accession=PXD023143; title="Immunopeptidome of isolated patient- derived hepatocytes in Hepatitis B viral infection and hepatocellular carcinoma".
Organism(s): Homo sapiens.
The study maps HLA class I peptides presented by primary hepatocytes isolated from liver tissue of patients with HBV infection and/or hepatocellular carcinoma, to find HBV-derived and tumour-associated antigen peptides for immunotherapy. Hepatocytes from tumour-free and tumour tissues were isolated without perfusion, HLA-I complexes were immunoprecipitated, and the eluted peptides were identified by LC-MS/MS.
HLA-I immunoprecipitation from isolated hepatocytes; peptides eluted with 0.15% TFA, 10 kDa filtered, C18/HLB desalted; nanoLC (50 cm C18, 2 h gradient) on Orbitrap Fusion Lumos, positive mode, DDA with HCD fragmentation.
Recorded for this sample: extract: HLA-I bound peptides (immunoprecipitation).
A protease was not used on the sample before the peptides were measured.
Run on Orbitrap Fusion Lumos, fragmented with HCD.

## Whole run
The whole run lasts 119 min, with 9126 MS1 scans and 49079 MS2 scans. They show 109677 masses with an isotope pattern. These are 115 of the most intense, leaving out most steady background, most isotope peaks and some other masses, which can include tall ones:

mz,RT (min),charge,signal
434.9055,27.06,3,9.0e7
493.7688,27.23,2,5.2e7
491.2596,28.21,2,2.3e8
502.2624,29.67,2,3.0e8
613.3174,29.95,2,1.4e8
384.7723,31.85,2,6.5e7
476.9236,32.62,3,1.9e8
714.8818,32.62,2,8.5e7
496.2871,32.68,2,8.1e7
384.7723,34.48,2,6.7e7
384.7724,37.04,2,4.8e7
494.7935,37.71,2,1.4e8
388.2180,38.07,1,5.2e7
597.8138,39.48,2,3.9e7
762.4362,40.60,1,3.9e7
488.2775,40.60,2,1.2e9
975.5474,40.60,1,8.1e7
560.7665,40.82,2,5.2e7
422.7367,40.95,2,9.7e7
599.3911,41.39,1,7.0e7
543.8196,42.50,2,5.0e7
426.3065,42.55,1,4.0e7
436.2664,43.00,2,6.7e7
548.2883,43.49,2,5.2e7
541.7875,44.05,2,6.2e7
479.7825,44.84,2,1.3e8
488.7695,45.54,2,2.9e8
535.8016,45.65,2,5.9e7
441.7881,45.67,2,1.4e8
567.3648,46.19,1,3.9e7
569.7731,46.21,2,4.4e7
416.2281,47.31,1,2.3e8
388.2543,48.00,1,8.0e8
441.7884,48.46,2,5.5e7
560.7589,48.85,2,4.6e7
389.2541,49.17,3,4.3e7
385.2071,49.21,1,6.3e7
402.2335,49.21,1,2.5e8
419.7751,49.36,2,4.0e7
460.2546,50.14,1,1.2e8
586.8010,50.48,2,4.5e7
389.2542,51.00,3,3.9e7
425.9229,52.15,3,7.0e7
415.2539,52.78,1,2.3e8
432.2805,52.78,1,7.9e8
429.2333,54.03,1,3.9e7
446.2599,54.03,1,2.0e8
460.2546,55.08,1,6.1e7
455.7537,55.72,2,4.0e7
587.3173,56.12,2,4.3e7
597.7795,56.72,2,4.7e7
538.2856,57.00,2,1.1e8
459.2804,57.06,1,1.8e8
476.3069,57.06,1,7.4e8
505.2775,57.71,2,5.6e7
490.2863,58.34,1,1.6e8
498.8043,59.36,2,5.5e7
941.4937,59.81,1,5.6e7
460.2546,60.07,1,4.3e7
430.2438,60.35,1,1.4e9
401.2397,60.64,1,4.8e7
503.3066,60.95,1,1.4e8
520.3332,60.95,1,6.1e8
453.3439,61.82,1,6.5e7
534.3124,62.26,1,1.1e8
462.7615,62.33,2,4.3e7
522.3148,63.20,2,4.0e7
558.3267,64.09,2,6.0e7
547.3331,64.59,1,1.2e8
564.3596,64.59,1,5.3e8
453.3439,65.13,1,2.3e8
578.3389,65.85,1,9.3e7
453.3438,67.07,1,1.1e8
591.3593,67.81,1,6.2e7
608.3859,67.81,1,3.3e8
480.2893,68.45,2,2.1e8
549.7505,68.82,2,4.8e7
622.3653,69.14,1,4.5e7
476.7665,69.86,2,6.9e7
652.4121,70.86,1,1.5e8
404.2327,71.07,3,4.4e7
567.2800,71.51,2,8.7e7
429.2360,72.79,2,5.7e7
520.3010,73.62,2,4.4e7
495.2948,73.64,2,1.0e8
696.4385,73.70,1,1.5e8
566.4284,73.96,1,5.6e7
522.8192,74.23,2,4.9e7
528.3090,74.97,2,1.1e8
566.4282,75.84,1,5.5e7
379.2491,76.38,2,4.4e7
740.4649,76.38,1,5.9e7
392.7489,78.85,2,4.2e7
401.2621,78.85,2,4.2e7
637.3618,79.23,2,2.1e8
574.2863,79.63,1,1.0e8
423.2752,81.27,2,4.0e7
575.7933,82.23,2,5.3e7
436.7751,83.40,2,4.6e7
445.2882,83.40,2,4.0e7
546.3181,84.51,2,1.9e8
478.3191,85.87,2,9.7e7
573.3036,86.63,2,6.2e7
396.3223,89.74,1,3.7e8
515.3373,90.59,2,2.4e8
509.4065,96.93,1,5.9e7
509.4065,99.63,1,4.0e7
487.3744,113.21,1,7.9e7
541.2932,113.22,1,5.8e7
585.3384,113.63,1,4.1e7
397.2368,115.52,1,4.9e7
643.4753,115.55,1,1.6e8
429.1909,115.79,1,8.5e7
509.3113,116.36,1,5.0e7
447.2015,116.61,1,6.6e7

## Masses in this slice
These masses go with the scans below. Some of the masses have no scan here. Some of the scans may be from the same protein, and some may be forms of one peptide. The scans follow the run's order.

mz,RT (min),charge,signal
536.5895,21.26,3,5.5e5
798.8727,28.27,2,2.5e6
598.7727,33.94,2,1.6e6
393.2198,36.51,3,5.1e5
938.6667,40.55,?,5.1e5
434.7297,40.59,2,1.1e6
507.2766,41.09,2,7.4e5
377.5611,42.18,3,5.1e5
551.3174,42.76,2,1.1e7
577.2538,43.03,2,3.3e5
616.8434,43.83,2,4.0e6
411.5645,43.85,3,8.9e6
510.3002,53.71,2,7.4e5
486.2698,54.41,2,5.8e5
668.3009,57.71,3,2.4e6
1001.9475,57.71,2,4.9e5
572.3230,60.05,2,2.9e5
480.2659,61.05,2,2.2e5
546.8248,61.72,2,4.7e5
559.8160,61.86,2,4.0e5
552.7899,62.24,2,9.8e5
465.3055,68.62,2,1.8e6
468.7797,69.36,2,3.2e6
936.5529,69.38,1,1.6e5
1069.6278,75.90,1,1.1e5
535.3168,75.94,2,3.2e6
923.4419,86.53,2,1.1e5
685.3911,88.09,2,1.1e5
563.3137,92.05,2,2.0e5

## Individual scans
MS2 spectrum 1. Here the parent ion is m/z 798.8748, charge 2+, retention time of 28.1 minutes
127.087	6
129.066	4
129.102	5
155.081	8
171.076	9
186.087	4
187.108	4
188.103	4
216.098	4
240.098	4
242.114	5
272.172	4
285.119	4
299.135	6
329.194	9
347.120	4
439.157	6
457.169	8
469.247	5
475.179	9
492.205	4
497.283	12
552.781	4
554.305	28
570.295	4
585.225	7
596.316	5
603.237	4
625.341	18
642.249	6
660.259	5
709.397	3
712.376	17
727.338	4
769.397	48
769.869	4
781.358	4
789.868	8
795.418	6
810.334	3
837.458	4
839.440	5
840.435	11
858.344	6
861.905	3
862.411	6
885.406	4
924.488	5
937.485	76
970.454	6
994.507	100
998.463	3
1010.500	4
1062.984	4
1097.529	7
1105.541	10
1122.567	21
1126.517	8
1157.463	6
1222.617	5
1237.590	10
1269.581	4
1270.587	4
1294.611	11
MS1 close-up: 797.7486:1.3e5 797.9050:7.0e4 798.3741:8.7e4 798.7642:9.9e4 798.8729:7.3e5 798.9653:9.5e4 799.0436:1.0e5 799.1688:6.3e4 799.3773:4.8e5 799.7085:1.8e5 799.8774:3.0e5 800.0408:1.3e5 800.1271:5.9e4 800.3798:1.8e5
Annotated peaks:
y10: 603.237
y11 +G: 660.259
y14 +GPA: 885.406
b6: 625.341
b7 +S: 712.376
b8 +G: 769.397
b10 +PA: 937.485
b11 +G: 994.507
b13 +AG: 1122.567
b13-NH3: 1105.541
precursor-H2O++: 789.868
int. GP-CO: 127.087
int. AG: 129.066
int. GP: 155.081
int. PTNLSG: 570.295
Sequences that fit:
1) QAPTNLSGPAGAGGGGGGGGG [0.90]
Source protein: Transcription factor SOX-1 (SOX1, O00570)

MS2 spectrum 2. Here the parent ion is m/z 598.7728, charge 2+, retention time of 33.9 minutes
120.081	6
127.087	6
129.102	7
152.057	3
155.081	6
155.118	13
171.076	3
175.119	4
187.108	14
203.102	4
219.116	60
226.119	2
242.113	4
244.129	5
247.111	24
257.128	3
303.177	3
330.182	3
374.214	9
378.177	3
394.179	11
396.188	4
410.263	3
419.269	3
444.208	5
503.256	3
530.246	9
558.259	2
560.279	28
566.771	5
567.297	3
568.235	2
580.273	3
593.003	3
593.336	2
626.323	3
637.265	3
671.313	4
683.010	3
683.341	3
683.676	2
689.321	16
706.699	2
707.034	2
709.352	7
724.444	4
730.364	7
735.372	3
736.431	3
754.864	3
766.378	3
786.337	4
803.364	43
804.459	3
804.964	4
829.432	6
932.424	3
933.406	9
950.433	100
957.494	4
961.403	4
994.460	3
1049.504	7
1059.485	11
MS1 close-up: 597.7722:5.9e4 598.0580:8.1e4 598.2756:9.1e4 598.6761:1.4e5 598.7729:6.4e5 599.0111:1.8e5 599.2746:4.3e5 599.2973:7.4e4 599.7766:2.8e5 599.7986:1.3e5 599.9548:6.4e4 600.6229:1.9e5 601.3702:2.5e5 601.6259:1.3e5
Annotated peaks:
y1 +R: 175.119
y2 +Q: 303.177
y3 +A: 374.214
y4 +E: 503.256
y5 +G: 560.279
y6 +E: 689.321
y7 +N: 803.364
y8 +F: 950.433
y9 +V: 1049.504
b2 +M(ox)V: 247.111
b3 +F: 394.179
b5 +NE: 637.265
y6-H2O: 671.313
y7-NH3: 786.337
y8-H2O: 932.424
y8-NH3: 933.406
b3-CH4SO: 330.182
a2: 219.116
precursor-CH4SO++: 566.771
imm F: 120.081
Sequences that fit:
1) M(ox)VFNEGEAQR [0.99]
Source protein: Ribosome-binding protein 1 (RRBP1, Q9P2E9)

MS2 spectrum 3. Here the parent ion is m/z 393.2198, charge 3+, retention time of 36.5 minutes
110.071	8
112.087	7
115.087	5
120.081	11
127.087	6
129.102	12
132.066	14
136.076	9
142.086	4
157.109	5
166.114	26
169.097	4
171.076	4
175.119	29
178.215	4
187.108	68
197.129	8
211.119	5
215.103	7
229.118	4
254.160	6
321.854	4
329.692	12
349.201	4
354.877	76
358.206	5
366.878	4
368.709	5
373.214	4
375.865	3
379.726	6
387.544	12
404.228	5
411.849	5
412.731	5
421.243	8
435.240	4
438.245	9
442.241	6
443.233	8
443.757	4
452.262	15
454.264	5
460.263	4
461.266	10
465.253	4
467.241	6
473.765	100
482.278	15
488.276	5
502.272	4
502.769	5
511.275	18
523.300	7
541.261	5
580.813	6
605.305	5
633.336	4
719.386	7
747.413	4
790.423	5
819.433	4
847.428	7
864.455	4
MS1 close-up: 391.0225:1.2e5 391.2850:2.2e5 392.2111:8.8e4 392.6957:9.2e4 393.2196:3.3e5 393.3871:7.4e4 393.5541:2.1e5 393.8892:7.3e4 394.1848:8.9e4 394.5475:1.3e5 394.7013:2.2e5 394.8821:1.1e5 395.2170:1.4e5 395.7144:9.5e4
Annotated peaks:
y1 +R: 175.119
y2++ +R: 166.114
y3 +E: 460.263
y5++ +YI: 368.709
y7++ +AR: 482.278
y7+++: 321.854
y8+++ +V: 354.877
b2 +DV: 215.103
b4 +AR: 442.241
b5 +Y: 605.305
b7 +IE: 847.428
b8++ +R: 502.272
y1-H2O: 157.109
y3-NH3: 443.233
y5-NH3: 719.386
y6-NH3++: 438.245
y7-NH3++: 473.765
y8-NH3++: 523.300
a2: 187.108
a7: 819.433
precursor-NH3+++: 387.544
imm R-NH3: 112.087
imm Y: 136.076
b8++ isotope: 502.769
Sequences that fit:
1) DVARYIERR [0.99]
Source protein: Alanine aminotransferase 1 (GPT, P24298)

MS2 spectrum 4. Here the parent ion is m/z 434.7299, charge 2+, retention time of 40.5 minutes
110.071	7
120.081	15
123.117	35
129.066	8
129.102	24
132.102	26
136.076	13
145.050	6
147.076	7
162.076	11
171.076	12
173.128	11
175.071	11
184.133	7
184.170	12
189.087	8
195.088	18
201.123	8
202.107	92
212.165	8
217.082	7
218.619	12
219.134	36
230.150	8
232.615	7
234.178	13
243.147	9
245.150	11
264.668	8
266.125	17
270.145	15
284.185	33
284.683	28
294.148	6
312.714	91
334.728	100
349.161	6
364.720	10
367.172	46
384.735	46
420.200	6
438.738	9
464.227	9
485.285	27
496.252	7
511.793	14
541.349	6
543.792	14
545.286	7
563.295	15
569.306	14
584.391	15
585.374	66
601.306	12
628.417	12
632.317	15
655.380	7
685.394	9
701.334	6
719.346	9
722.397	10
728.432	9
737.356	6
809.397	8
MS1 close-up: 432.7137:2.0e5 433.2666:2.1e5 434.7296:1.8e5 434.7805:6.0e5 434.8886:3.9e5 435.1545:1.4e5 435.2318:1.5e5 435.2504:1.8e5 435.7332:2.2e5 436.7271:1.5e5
Annotated peaks:
y1 +L: 132.102
y2 +S: 219.134
b2 +GH: 195.088
b3 +A: 266.125
b4 +T: 367.172
b5 +P: 464.227
b5++: 232.615
b6 +V: 563.295
b8 +SS: 737.356
y2-H2O: 201.123
b4-H2O: 349.161
b6-H2O: 545.286
b7-H2O: 632.317
b8-H2O: 719.346
imm H: 110.071
Sequences that fit:
1) GHATPVSSL [0.99]
Source protein: WD repeat-containing protein 43 (WDR43, Q15061)

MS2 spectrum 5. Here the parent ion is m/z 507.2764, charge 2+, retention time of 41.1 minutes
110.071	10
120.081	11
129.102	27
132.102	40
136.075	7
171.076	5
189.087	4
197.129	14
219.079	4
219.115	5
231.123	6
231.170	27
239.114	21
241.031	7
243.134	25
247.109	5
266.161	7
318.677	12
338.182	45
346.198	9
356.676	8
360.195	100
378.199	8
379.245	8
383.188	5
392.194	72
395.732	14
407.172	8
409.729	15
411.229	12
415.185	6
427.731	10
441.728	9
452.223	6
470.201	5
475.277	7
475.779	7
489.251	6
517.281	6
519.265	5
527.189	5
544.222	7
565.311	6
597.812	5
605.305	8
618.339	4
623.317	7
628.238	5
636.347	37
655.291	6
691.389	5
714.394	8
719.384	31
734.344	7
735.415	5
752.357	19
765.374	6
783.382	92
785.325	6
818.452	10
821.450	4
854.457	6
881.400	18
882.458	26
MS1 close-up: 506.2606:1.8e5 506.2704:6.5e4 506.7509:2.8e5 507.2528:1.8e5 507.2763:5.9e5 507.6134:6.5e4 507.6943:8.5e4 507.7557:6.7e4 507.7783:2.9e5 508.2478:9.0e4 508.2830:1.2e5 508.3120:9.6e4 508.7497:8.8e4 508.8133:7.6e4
Annotated peaks:
y1 +L: 132.102
y2 +V: 231.170
b2 +KH: 266.161
b3 +I: 379.245
b5 +DA: 565.311
b6 +A: 636.347
b6++: 318.677
b7 +M(ox): 783.382
b7++: 392.194
b8 +V: 882.458
b8++: 441.728
y3-H2O: 360.195
y8-CH4SO: 821.450
b6-H2O: 618.339
b7-CH4SO: 719.384
b7-H2O: 765.374
b7-H2O++: 383.188
b8-CH4SO: 818.452
a8: 854.457
precursor-CH4SO++: 475.277
imm H: 110.071
precursor-CH4SO++ isotope: 475.779
Sequences that fit:
1) KHIDAAM(ox)VL [0.99]
Source protein: Elongator complex protein 1 (ELP1, O95163)

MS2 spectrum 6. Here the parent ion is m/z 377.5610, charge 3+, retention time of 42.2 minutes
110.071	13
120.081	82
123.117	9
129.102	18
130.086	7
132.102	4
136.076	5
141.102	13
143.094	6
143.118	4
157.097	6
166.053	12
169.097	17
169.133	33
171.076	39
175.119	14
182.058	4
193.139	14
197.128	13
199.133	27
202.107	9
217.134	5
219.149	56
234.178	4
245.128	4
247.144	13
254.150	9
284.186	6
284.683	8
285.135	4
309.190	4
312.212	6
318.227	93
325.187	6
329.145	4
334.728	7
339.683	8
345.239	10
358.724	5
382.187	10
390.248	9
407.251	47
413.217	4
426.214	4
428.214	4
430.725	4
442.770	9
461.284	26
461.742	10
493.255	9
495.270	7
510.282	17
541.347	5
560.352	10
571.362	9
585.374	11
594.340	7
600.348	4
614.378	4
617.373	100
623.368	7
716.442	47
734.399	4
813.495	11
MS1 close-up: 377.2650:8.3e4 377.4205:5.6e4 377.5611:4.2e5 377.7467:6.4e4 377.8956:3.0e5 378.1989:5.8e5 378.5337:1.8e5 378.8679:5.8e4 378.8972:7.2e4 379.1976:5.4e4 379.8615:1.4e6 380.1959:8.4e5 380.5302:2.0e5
Annotated peaks:
y1 +R: 175.119
y3 +SK: 390.248
y4 +A: 461.284
y5 +V: 560.352
y6 +G: 617.373
y6++: 309.190
y7 +V: 716.442
y7++: 358.724
y8 +P: 813.495
y8++: 407.251
y9++ +A: 442.770
b2 +FV: 247.144
y6-NH3: 600.348
a2: 219.149
int. VG-CO: 129.102
int. AP-CO: 141.102
int. VG: 157.097
int. AP: 169.097
int. PV-CO: 169.133
int. PV: 197.128
int. PVG: 254.150
int. APVG: 325.187
imm F: 120.081
Sequences that fit:
1) FVAPVGVASKR [0.99]
Source protein: Ladinin-1 (LAD1, O00515)

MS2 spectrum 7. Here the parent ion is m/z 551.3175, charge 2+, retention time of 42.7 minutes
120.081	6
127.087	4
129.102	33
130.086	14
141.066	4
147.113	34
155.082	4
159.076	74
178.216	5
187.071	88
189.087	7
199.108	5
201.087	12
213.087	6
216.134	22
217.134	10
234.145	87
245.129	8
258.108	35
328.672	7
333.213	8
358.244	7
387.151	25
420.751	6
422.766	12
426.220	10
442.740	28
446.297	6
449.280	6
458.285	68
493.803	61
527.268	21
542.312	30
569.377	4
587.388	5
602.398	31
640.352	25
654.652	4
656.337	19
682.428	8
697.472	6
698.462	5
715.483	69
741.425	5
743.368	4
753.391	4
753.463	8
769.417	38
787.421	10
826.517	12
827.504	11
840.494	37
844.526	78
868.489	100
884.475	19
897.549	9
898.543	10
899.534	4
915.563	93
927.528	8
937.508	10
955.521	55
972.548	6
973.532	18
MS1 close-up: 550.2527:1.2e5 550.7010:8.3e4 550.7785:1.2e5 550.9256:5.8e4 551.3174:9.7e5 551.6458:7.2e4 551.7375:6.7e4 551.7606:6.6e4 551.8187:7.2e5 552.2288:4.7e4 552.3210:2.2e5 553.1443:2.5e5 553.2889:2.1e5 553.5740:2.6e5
Annotated peaks:
y1 +K: 147.113
y2 +S: 234.145
y3 +V: 333.213
y4 +L: 446.297
y5 +R: 602.398
y6 +I: 715.483
y6++: 358.244
y7 +E: 844.526
y7++: 422.766
y8 +A: 915.563
y8++: 458.285
y9++ +A: 493.803
b2 +DA: 187.071
b3 +A: 258.108
b4 +E: 387.151
b6 +IR: 656.337
b6++: 328.672
b7 +L: 769.417
b8 +V: 868.489
b9 +S: 955.521
y1-H2O: 129.102
y1-NH3: 130.086
y2-H2O: 216.134
y6-H2O: 697.472
y6-NH3: 698.462
y7-H2O: 826.517
y7-NH3: 827.504
y8-H2O: 897.549
y8-NH3: 898.543
y8-H2O++: 449.280
b9-H2O: 937.508
a2: 159.076
a7: 741.425
a8: 840.494
a9: 927.528
precursor-H2O++: 542.312
int. AE: 201.087
Sequences that fit:
1) DAAEIRLVSK [0.99]
Source protein: Nucleolin (NCL, P19338)

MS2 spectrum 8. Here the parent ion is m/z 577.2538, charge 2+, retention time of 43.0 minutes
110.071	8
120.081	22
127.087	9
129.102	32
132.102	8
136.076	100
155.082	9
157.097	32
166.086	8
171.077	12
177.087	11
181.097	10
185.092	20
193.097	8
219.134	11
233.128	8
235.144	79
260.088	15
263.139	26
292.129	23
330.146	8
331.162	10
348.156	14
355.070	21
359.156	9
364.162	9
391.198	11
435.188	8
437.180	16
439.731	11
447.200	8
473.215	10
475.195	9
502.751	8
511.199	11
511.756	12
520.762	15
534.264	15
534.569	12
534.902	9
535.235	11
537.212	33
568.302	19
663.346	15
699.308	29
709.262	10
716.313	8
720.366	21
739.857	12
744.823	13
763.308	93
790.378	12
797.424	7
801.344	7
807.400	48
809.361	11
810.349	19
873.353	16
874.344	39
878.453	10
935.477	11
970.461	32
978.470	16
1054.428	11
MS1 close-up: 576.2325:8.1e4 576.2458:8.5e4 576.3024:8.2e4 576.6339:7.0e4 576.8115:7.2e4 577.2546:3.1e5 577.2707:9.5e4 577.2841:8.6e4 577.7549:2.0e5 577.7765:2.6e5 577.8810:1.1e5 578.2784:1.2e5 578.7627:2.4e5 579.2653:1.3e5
Annotated peaks:
y1 +F: 166.086
y4 +HM(ox)S: 537.212
y6 +PE: 763.308
y8 +YQ: 1054.428
b2 +VY: 263.139
b3 +Q: 391.198
y4-CH4SO: 473.215
y6-CH4SO: 699.308
y7-H2O: 873.353
y7-NH3: 874.344
y7-H2O++: 437.180
a2: 235.144
int. PEH: 364.162
int. PEHM(ox): 511.199
imm H: 110.071
imm F: 120.081
imm Y: 136.076
Sequences that fit:
1) VYQPEHM(ox)SF [0.99]
Source protein: Mitochondrial peptide methionine sulfoxide reductase (MSRA, Q9UJ68)

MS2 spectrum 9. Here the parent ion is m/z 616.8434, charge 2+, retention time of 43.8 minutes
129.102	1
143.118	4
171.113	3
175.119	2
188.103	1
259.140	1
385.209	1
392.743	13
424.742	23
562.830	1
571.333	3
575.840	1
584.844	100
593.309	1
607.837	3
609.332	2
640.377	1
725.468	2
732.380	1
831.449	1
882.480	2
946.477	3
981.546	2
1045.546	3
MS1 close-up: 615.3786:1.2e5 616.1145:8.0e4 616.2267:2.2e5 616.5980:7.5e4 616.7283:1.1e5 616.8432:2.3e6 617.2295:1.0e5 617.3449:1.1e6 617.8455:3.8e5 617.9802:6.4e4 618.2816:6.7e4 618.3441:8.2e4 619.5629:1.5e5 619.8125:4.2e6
Annotated peaks:
y1 +R: 175.119
y5: 593.309
y7++ +VR: 424.742
b2 +AV: 171.113
b4 +VD: 385.209
b6 +VR: 640.377
y2-NH3: 259.140
y6-NH3: 732.380
y7-NH3: 831.449
y7-CH4SO++: 392.743
y8-NH3: 946.477
y9-NH3: 1045.546
a2: 143.118
precursor-CH4SO++: 584.844
precursor-H2O++: 607.837
Sequences that fit:
1) AVVDVRIGM(ox)TR [0.90]
Source protein: Nucleolin (NCL, P19338)

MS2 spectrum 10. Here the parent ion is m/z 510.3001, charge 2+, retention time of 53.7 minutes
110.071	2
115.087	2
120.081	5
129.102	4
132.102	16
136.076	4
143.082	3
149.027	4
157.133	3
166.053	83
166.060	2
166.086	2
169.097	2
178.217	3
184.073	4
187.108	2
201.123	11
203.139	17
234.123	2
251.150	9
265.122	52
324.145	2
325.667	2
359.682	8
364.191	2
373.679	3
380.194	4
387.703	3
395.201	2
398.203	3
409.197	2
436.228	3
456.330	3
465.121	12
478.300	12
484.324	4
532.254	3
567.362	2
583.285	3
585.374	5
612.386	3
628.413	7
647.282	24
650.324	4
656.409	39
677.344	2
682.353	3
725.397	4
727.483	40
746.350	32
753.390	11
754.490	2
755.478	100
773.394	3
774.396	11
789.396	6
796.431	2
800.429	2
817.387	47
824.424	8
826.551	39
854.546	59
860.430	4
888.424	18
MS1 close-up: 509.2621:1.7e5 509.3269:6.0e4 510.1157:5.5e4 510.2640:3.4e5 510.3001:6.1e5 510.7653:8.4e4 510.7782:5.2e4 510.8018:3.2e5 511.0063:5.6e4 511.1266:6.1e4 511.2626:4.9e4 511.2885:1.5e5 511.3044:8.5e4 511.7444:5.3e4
Annotated peaks:
y1 +M(ox): 166.053
y2 +V: 265.122
y3 +V: 364.191
b4: 484.324
b5 +T: 585.374
b6 +A: 656.409
b7 +V: 755.478
b8 +V: 854.546
y2-CH4SO: 201.123
b5-H2O: 567.362
a4: 456.330
a6: 628.413
a7: 727.483
a8: 826.551
precursor-CH4SO++: 478.300
Sequences that fit:
1) TRLITAVVM(ox) [0.99]
Source protein: Protein transport protein Sec31A (SEC31A, O94979)

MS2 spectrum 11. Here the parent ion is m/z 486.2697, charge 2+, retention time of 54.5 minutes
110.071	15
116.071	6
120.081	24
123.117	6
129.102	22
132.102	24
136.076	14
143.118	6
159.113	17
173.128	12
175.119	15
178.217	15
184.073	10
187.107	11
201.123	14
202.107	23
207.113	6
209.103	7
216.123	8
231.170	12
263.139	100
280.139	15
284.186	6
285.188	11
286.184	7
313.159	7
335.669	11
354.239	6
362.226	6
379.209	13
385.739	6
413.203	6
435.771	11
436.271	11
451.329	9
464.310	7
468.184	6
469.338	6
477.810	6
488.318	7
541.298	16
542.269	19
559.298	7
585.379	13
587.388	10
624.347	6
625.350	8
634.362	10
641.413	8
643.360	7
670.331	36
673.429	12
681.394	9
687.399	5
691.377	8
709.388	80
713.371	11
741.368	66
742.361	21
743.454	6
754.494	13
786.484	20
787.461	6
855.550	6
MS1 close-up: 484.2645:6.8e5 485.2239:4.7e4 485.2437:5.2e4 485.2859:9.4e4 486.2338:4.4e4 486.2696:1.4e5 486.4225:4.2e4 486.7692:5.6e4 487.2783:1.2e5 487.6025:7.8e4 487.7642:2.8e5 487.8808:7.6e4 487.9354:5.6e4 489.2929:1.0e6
Annotated peaks:
y1 +L: 132.102
y2 +V: 231.170
b2 +AH: 209.103
b3 +A: 280.139
b4 +V: 379.209
b5 +Y: 542.269
b6 +Q: 670.331
b6++: 335.669
b7 +A: 741.368
a7: 713.371
imm H: 110.071
imm Y: 136.076
Sequences that fit:
1) AHAVYQAVL [0.99]
Source protein: Serine/threonine-protein kinase SMG1 (SMG1, Q96Q15)

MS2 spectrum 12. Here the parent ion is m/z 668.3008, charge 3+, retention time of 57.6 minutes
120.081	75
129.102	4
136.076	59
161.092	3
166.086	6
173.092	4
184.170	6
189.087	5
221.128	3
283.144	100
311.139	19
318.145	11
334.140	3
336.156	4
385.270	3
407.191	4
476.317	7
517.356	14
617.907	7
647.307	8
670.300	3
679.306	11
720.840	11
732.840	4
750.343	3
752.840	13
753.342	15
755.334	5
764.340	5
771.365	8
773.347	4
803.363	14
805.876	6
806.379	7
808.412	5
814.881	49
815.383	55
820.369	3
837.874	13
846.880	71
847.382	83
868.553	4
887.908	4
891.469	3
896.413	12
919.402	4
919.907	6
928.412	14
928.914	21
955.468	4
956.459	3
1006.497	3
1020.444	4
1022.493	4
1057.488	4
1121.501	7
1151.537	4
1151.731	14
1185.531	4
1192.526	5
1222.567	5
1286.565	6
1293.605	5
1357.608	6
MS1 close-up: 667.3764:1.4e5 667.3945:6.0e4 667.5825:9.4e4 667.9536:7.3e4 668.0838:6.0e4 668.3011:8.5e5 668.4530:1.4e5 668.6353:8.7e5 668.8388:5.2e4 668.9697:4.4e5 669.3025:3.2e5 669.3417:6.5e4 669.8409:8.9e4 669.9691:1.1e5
Annotated peaks:
y1 +F: 166.086
y8: 955.468
y11 +TDD: 1286.565
y12 +A: 1357.608
y12++: 679.306
y13++ +F: 752.840
y14++ +T: 803.363
y15++ +S: 846.880
y16++ +Y: 928.412
b2 +FY: 311.139
b16++: 919.402
y8-CH4SO: 891.469
y9-CH4SO: 1006.497
y11-CH4SO: 1222.567
y12-CH4SO: 1293.605
y12-CH4SO++: 647.307
y12-H2O++: 670.300
y13-CH4SO++: 720.840
y14-CH4SO++: 771.365
y15-CH4SO++: 814.881
y15-H2O++: 837.874
y16-CH4SO++: 896.413
y16-NH3++: 919.907
a2: 283.144
int. ST-CO: 161.092
int. AT: 173.092
int. ST: 189.087
int. STF-H2O: 318.145
int. STF: 336.156
int. STFA: 407.191
imm F: 120.081
imm Y: 136.076
y13++ isotope: 753.342
y15-CH4SO++ isotope: 815.383
y15++ isotope: 847.382
y16++ isotope: 928.914
Sequences that fit:
1) FYSTFATDDRKEGM(ox)TAF [0.99]
Source protein: Enoyl-CoA hydratase, mitochondrial (ECHS1, P30084)

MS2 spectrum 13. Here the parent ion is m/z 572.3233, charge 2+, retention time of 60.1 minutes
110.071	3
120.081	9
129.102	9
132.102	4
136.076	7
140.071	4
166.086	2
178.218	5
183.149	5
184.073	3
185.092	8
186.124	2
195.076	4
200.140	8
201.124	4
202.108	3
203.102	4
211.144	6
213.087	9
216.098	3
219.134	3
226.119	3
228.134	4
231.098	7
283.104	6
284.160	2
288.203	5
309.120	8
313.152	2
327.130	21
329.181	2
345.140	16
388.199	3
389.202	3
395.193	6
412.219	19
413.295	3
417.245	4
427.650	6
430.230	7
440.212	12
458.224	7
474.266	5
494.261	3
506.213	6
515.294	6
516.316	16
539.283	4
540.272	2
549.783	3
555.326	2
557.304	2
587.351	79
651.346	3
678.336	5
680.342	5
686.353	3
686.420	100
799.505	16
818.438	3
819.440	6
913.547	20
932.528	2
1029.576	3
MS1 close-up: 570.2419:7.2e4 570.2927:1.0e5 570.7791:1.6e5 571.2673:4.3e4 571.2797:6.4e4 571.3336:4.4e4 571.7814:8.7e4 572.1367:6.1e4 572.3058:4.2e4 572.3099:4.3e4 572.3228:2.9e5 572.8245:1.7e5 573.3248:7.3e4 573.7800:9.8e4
Annotated peaks:
y1 +I: 132.102
y2 +R: 288.203
y3 +E: 417.245
y4 +V: 516.316
y5 +A: 587.351
y6 +V: 686.420
y7 +I: 799.505
y8 +N: 913.547
b2 +ET: 231.098
b3 +N: 345.140
b4 +I: 458.224
b2-H2O: 213.087
b3-H2O: 327.130
b4-H2O: 440.212
b5-H2O: 539.283
b5-NH3: 540.272
a2: 203.102
a4: 430.230
int. NI-CO: 200.140
int. TN: 216.098
int. NI: 228.134
int. TNI: 329.181
Sequences that fit:
1) ETNIVAVERI [0.75]
2) ETNIVAVERL [0.25]
Mass alone cannot separate the I and L versions.
Source protein: ATP-binding cassette sub-family C member 2 (ABCC2, Q92887) (or a close relative)

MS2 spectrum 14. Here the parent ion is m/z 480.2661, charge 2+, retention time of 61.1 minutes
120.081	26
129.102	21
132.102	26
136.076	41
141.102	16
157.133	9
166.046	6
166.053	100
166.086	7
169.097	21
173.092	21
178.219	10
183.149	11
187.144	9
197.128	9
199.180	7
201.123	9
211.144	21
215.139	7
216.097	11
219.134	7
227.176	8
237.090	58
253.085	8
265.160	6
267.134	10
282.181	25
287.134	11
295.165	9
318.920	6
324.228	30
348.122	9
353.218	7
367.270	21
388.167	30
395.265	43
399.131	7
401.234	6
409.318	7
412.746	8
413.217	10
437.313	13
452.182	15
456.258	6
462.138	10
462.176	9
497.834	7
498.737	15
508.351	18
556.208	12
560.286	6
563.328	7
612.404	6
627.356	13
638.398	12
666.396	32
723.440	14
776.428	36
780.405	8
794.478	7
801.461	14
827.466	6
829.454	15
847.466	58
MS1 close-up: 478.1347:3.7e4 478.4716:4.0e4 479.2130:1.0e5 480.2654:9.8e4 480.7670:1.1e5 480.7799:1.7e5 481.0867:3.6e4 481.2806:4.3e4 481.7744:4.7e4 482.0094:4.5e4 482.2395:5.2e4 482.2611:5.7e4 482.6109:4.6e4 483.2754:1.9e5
Annotated peaks:
y1 +M(ox): 166.053
y2 +A: 237.090
y4 +SQ: 452.182
b2 +AP: 169.097
b3 +L: 282.181
b4 +L: 395.265
b5 +I: 508.351
b7 +SQ: 723.440
b8 +A: 794.478
y2-CH4SO: 173.092
y3-NH3: 348.122
a2: 141.102
a4: 367.270
int. SQA: 287.134
int. PLL: 324.228
int. PLLI: 437.313
Sequences that fit:
1) APLLISQAM(ox) [0.99]
Source protein: GPI-anchor transamidase component GPAA1 (GPAA1, O43292)

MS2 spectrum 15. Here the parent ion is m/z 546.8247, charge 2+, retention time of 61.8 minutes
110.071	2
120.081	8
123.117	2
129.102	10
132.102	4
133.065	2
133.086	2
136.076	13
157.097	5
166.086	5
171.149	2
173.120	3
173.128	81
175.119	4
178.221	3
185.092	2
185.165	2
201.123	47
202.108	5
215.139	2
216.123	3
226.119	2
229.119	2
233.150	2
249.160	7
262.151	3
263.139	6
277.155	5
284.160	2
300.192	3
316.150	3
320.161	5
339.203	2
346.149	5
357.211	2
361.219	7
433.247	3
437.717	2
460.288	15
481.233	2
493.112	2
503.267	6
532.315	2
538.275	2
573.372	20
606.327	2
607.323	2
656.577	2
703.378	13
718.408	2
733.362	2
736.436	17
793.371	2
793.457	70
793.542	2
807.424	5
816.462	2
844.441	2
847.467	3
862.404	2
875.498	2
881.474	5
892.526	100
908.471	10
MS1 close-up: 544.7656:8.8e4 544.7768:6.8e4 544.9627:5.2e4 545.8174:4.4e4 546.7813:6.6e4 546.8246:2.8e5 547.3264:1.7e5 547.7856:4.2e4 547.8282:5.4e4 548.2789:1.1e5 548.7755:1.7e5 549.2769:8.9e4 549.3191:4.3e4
Annotated peaks:
y1 +R: 175.119
y2 +S: 262.151
y3 +V: 361.219
y4 +V: 460.288
y5 +L: 573.372
y6 +Y: 736.436
y7 +G: 793.457
y8 +V: 892.526
b2 +TV: 201.123
b3 +V: 300.192
b4 +G: 357.211
y8-NH3: 875.498
b4-H2O: 339.203
a2: 173.128
int. VG-CO: 129.102
int. VG: 157.097
int. YL-CO: 249.160
int. YL: 277.155
int. VGY: 320.161
int. VGYL: 433.247
imm Y: 136.076
Sequences that fit:
1) TVVGYLVVSR [0.99]
Source protein: ATP-binding cassette sub-family D member 3 (ABCD3, P28288)

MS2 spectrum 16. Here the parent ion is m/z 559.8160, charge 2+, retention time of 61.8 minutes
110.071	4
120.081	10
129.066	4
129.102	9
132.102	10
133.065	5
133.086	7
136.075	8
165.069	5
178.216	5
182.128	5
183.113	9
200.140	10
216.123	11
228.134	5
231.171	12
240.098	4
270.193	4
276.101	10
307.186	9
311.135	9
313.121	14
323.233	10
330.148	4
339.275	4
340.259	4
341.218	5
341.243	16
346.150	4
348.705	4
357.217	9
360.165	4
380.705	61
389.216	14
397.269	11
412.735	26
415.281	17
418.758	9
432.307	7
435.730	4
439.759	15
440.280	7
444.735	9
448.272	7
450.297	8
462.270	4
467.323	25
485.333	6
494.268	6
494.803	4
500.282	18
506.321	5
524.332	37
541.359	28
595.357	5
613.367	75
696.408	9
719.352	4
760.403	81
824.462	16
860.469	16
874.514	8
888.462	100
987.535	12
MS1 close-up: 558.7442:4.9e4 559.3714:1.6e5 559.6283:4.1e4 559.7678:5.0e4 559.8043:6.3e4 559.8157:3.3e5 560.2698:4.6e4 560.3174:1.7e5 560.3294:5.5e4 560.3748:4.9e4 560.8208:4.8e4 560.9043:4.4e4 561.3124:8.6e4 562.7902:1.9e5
Annotated peaks:
y1 +L: 132.102
y2 +V: 231.171
b2 +RI: 270.193
b4 +TE: 500.282
b5 +L: 613.367
b5++: 307.186
b6 +M(ox): 760.403
b6++: 380.705
b7 +Q: 888.462
b7++: 444.735
b8 +V: 987.535
b8++: 494.268
y3-H2O: 341.218
b5-H2O: 595.357
b6-CH4SO: 696.408
b7-CH4SO: 824.462
b7-H2O++: 435.730
a7: 860.469
int. QV-CO: 200.140
int. QV: 228.134
int. M(ox)Q: 276.101
Sequences that fit:
1) RITELM(ox)QVL [0.99]
Source protein: ATP-binding cassette sub-family D member 3 (ABCD3, P28288)

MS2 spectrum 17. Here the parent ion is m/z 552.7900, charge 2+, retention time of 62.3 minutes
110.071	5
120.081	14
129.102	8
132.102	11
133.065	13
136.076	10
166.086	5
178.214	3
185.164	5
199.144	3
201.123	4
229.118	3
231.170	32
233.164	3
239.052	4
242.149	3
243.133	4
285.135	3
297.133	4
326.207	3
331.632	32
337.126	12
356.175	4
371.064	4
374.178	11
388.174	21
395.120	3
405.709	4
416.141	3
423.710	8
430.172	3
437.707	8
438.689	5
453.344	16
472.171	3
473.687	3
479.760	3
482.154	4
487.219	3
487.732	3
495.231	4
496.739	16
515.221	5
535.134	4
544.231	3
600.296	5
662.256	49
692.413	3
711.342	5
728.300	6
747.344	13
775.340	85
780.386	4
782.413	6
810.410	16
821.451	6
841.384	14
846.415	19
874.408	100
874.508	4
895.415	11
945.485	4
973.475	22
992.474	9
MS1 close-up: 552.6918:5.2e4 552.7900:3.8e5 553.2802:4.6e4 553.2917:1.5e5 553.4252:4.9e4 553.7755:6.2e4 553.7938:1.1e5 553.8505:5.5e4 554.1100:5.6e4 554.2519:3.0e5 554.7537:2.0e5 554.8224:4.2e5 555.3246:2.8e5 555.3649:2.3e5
Annotated peaks:
y1 +L: 132.102
y2 +V: 231.170
b4: 515.221
b5 +M(ox): 662.256
b5++: 331.632
b6 +L: 775.340
b6++: 388.174
b7 +V: 874.408
b7++: 437.707
b8 +V: 973.475
b6-CH4SO: 711.342
b7-CH4SO: 810.410
a6: 747.344
a7: 846.415
a8: 945.485
int. VV: 199.144
Sequences that fit:
1) NRDEM(ox)LVVL [0.99]
Source protein: Serine/threonine-protein kinase SMG1 (SMG1, Q96Q15)

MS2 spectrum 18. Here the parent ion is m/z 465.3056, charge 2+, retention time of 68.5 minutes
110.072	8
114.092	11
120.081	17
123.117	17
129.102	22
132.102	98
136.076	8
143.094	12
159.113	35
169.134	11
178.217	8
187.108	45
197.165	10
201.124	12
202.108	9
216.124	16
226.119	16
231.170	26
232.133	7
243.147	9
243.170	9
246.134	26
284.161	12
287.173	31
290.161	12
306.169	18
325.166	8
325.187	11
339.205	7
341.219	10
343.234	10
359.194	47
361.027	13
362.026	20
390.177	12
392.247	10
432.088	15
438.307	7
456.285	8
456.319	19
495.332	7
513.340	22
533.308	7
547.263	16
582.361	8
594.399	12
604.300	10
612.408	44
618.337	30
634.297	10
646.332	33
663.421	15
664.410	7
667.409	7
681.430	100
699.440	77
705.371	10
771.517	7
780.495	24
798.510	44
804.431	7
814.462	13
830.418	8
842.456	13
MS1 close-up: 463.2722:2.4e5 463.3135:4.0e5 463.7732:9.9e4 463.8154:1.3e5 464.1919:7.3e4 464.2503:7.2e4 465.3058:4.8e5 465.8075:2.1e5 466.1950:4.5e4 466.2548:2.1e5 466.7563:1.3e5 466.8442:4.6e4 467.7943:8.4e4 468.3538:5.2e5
Annotated peaks:
y1 +L: 132.102
y2 +V: 231.170
b3 +KTI: 343.234
b4 +I: 456.319
b5 +G: 513.340
b6 +V: 612.408
b7 +S: 699.440
b8 +V: 798.510
y1-H2O: 114.092
y5-H2O: 456.285
b4-H2O: 438.307
b5-H2O: 495.332
b6-H2O: 594.399
b7-H2O: 681.430
b7-H2O++: 341.219
b8-H2O: 780.495
int. VS-CO: 159.113
int. VS: 187.108
Sequences that fit:
1) KTIIGVSVL [0.99]
Source protein: Toll-like receptor 4 (TLR4, O00206)

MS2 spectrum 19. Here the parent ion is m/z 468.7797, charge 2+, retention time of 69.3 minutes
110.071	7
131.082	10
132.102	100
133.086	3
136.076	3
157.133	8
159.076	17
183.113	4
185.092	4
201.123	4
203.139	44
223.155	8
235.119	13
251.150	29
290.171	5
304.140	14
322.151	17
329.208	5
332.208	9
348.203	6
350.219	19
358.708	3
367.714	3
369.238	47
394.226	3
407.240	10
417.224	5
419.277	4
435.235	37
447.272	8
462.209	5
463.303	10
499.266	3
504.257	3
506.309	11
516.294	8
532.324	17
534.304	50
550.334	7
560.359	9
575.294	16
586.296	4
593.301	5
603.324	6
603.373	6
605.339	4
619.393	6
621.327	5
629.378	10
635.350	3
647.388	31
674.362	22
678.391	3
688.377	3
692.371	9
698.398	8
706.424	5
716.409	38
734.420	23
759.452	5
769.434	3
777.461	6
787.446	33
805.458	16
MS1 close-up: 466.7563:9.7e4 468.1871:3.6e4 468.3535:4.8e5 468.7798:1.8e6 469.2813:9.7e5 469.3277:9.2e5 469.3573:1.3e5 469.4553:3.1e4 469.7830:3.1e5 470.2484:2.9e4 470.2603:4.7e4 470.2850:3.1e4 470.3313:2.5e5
Annotated peaks:
y1 +L: 132.102
y2 +A: 203.139
y3 +S: 290.171
b2 +SP: 185.092
b3 +H: 322.151
b4 +L: 435.235
b5 +V: 534.304
b6 +L: 647.388
b7 +S: 734.420
b7++: 367.714
b8 +A: 805.458
b3-H2O: 304.140
b4-H2O: 417.224
b5-H2O: 516.294
b6-H2O: 629.378
b7-H2O: 716.409
b7-H2O++: 358.708
b8-H2O: 787.446
b8-H2O++: 394.226
a4: 407.240
a5: 506.309
a6: 619.393
a7: 706.424
a8: 777.461
int. SA-CO: 131.082
int. SA: 159.076
int. LS-H2O: 183.113
int. LS: 201.123
int. HL-CO: 223.155
int. PH: 235.119
int. HL: 251.150
int. PHL: 348.203
int. HLV: 350.219
int. PHLV: 447.272
int. HLVL: 463.303
int. PHLVL: 560.359
imm H: 110.071
Sequences that fit:
1) SPHLVLSAL [0.99]
Source protein: Hemopexin (HPX, P02790)

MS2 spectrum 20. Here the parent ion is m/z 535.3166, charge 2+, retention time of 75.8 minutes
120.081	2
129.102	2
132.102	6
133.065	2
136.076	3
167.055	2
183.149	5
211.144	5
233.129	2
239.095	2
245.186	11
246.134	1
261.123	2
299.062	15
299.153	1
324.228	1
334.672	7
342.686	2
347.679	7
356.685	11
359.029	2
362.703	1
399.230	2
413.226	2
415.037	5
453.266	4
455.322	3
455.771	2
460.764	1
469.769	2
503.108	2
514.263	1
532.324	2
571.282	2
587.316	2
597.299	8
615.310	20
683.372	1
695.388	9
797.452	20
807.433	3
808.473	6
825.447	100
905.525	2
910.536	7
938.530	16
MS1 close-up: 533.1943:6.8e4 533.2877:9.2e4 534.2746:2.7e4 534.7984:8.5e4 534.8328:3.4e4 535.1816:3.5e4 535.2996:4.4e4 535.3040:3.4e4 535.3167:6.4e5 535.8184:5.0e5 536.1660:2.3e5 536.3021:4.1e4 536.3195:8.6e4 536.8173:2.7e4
Annotated peaks:
y1 +L: 132.102
y2 +I: 245.186
y4 +PL: 455.322
b4: 514.263
b5 +T: 615.310
b6++ +P: 356.685
b7 +L: 825.447
b7++: 413.226
b8 +I: 938.530
b8++: 469.769
b5-H2O: 597.299
b5-H2O++: 299.153
b6-H2O++: 347.679
b7-H2O: 807.433
b8-H2O++: 460.764
a5: 587.316
a7: 797.452
a8: 910.536
int. PL-CO: 183.149
int. PL: 211.144
int. PLI: 324.228
Sequences that fit:
1) ERDLTPLIL [0.85]
2) LERSEPLLL [0.05]
More than one sequence is compatible with the scan.

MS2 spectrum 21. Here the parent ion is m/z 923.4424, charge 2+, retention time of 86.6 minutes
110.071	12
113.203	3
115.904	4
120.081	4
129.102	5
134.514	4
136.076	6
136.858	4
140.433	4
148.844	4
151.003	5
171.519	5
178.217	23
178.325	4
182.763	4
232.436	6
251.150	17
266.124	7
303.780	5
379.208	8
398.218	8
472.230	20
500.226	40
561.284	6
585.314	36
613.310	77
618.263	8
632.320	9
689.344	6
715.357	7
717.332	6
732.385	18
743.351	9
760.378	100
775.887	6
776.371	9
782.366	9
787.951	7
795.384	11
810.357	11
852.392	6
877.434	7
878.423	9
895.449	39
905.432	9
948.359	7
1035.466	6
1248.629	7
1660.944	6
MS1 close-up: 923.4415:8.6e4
Annotated peaks: none
Sequences that fit: unassigned

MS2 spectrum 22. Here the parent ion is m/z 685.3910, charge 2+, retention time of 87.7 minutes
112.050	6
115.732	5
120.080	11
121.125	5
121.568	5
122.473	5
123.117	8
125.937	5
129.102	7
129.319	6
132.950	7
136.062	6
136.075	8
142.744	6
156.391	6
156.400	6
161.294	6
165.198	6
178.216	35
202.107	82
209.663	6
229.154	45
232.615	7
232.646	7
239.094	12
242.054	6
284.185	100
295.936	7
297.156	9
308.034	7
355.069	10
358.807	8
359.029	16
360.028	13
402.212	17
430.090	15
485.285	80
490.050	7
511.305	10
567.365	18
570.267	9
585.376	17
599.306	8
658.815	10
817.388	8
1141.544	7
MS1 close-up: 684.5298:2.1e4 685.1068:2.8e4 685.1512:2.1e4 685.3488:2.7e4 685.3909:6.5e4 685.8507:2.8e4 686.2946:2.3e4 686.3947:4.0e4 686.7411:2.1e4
Annotated peaks: none
Sequences that fit: no peptide assigned

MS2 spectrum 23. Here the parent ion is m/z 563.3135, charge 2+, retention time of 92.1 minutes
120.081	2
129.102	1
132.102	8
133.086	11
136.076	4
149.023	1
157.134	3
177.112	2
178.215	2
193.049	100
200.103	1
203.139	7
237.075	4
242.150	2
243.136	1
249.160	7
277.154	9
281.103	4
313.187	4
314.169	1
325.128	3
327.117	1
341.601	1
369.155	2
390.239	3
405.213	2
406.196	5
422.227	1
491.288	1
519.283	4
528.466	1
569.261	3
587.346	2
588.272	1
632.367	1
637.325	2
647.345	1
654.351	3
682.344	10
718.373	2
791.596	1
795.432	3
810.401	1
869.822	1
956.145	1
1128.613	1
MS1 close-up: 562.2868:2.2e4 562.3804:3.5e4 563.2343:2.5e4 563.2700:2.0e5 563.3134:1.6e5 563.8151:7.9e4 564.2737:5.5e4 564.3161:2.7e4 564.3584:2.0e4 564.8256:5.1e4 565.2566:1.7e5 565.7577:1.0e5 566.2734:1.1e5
Annotated peaks:
y1 +I: 132.102
y2 +A: 203.139
b2 +IY: 277.154
b3 +L: 390.239
b4 +E: 519.283
b5 +Y: 682.344
b6 +L: 795.432
y3-H2O: 313.187
y3-NH3: 314.169
y6-H2O: 718.373
a2: 249.160
a4: 491.288
a5: 654.351
int. YLQ: 405.213
int. YLE: 406.196
int. YLEY: 569.261
imm Y: 136.076
Sequences that fit:
1) IYLEYLQAI [0.99]
Source protein: ATP-binding cassette sub-family C member 2 (ABCC2, Q92887)

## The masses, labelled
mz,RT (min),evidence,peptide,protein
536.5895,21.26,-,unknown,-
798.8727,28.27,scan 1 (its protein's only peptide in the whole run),QAPTNLSGPAGAGGGGGGGGG,SOX1 (rests on one peptide)
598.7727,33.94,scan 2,M(ox)VFNEGEAQR,RRBP1
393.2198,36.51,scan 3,DVARYIERR,GPT
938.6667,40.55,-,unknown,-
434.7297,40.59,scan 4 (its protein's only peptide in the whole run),GHATPVSSL,WDR43 (rests on one peptide)
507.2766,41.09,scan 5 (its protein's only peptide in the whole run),KHIDAAM(ox)VL,ELP1 (rests on one peptide)
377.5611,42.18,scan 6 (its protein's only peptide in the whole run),FVAPVGVASKR,LAD1 (rests on one peptide)
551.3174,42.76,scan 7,DAAEIRLVSK,NCL
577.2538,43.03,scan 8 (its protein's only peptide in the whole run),VYQPEHM(ox)SF,MSRA (rests on one peptide)
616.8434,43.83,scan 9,AVVDVRIGM(ox)TR,NCL
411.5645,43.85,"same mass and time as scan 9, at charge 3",AVVDVRIGM(ox)TR,NCL
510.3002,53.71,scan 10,TRLITAVVM(ox),SEC31A
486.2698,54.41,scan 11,AHAVYQAVL,SMG1
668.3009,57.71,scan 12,FYSTFATDDRKEGM(ox)TAF,ECHS1
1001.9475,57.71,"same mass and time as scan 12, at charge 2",FYSTFATDDRKEGM(ox)TAF,ECHS1
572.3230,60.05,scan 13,ETNIVAVERI (I or L uncertain),ABCC2 (or a close relative)
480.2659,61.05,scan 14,APLLISQAM(ox),GPAA1
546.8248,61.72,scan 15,TVVGYLVVSR,ABCD3
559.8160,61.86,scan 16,RITELM(ox)QVL,ABCD3
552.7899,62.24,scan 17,NRDEM(ox)LVVL,SMG1
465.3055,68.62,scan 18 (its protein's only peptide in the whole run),KTIIGVSVL,TLR4 (rests on one peptide)
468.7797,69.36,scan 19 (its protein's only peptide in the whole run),SPHLVLSAL,HPX (rests on one peptide)
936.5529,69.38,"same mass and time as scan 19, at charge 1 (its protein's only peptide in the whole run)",SPHLVLSAL,HPX (rests on one peptide)
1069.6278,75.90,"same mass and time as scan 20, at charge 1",ERDLTPLIL,-
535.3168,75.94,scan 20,ERDLTPLIL,-
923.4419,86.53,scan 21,unknown,-
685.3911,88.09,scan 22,unknown,-
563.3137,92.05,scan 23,IYLEYLQAI,ABCC2

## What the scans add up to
- Scans 7 and 9: 2 peptides of Nucleolin (NCL, P19338). These scans cover residues 337-347 and 415-424 of its 710 residues.
- Scans 11 and 17: 2 peptides of Serine/threonine-protein kinase SMG1 (SMG1, Q96Q15). These scans cover residues 545-553 and 2477-2485 of its 3661 residues.
- Scans 13 and 23: 2 peptides of ATP-binding cassette sub-family C member 2 (ABCC2, Q92887). These scans cover residues 966-974 and 1263-1272 of its 1545 residues. 1 of the peptides could also come from a close relative.
- Scans 15 and 16: 2 peptides of ATP-binding cassette sub-family D member 3 (ABCD3, P28288). These scans cover residues 326-335 and 390-398 of its 659 residues.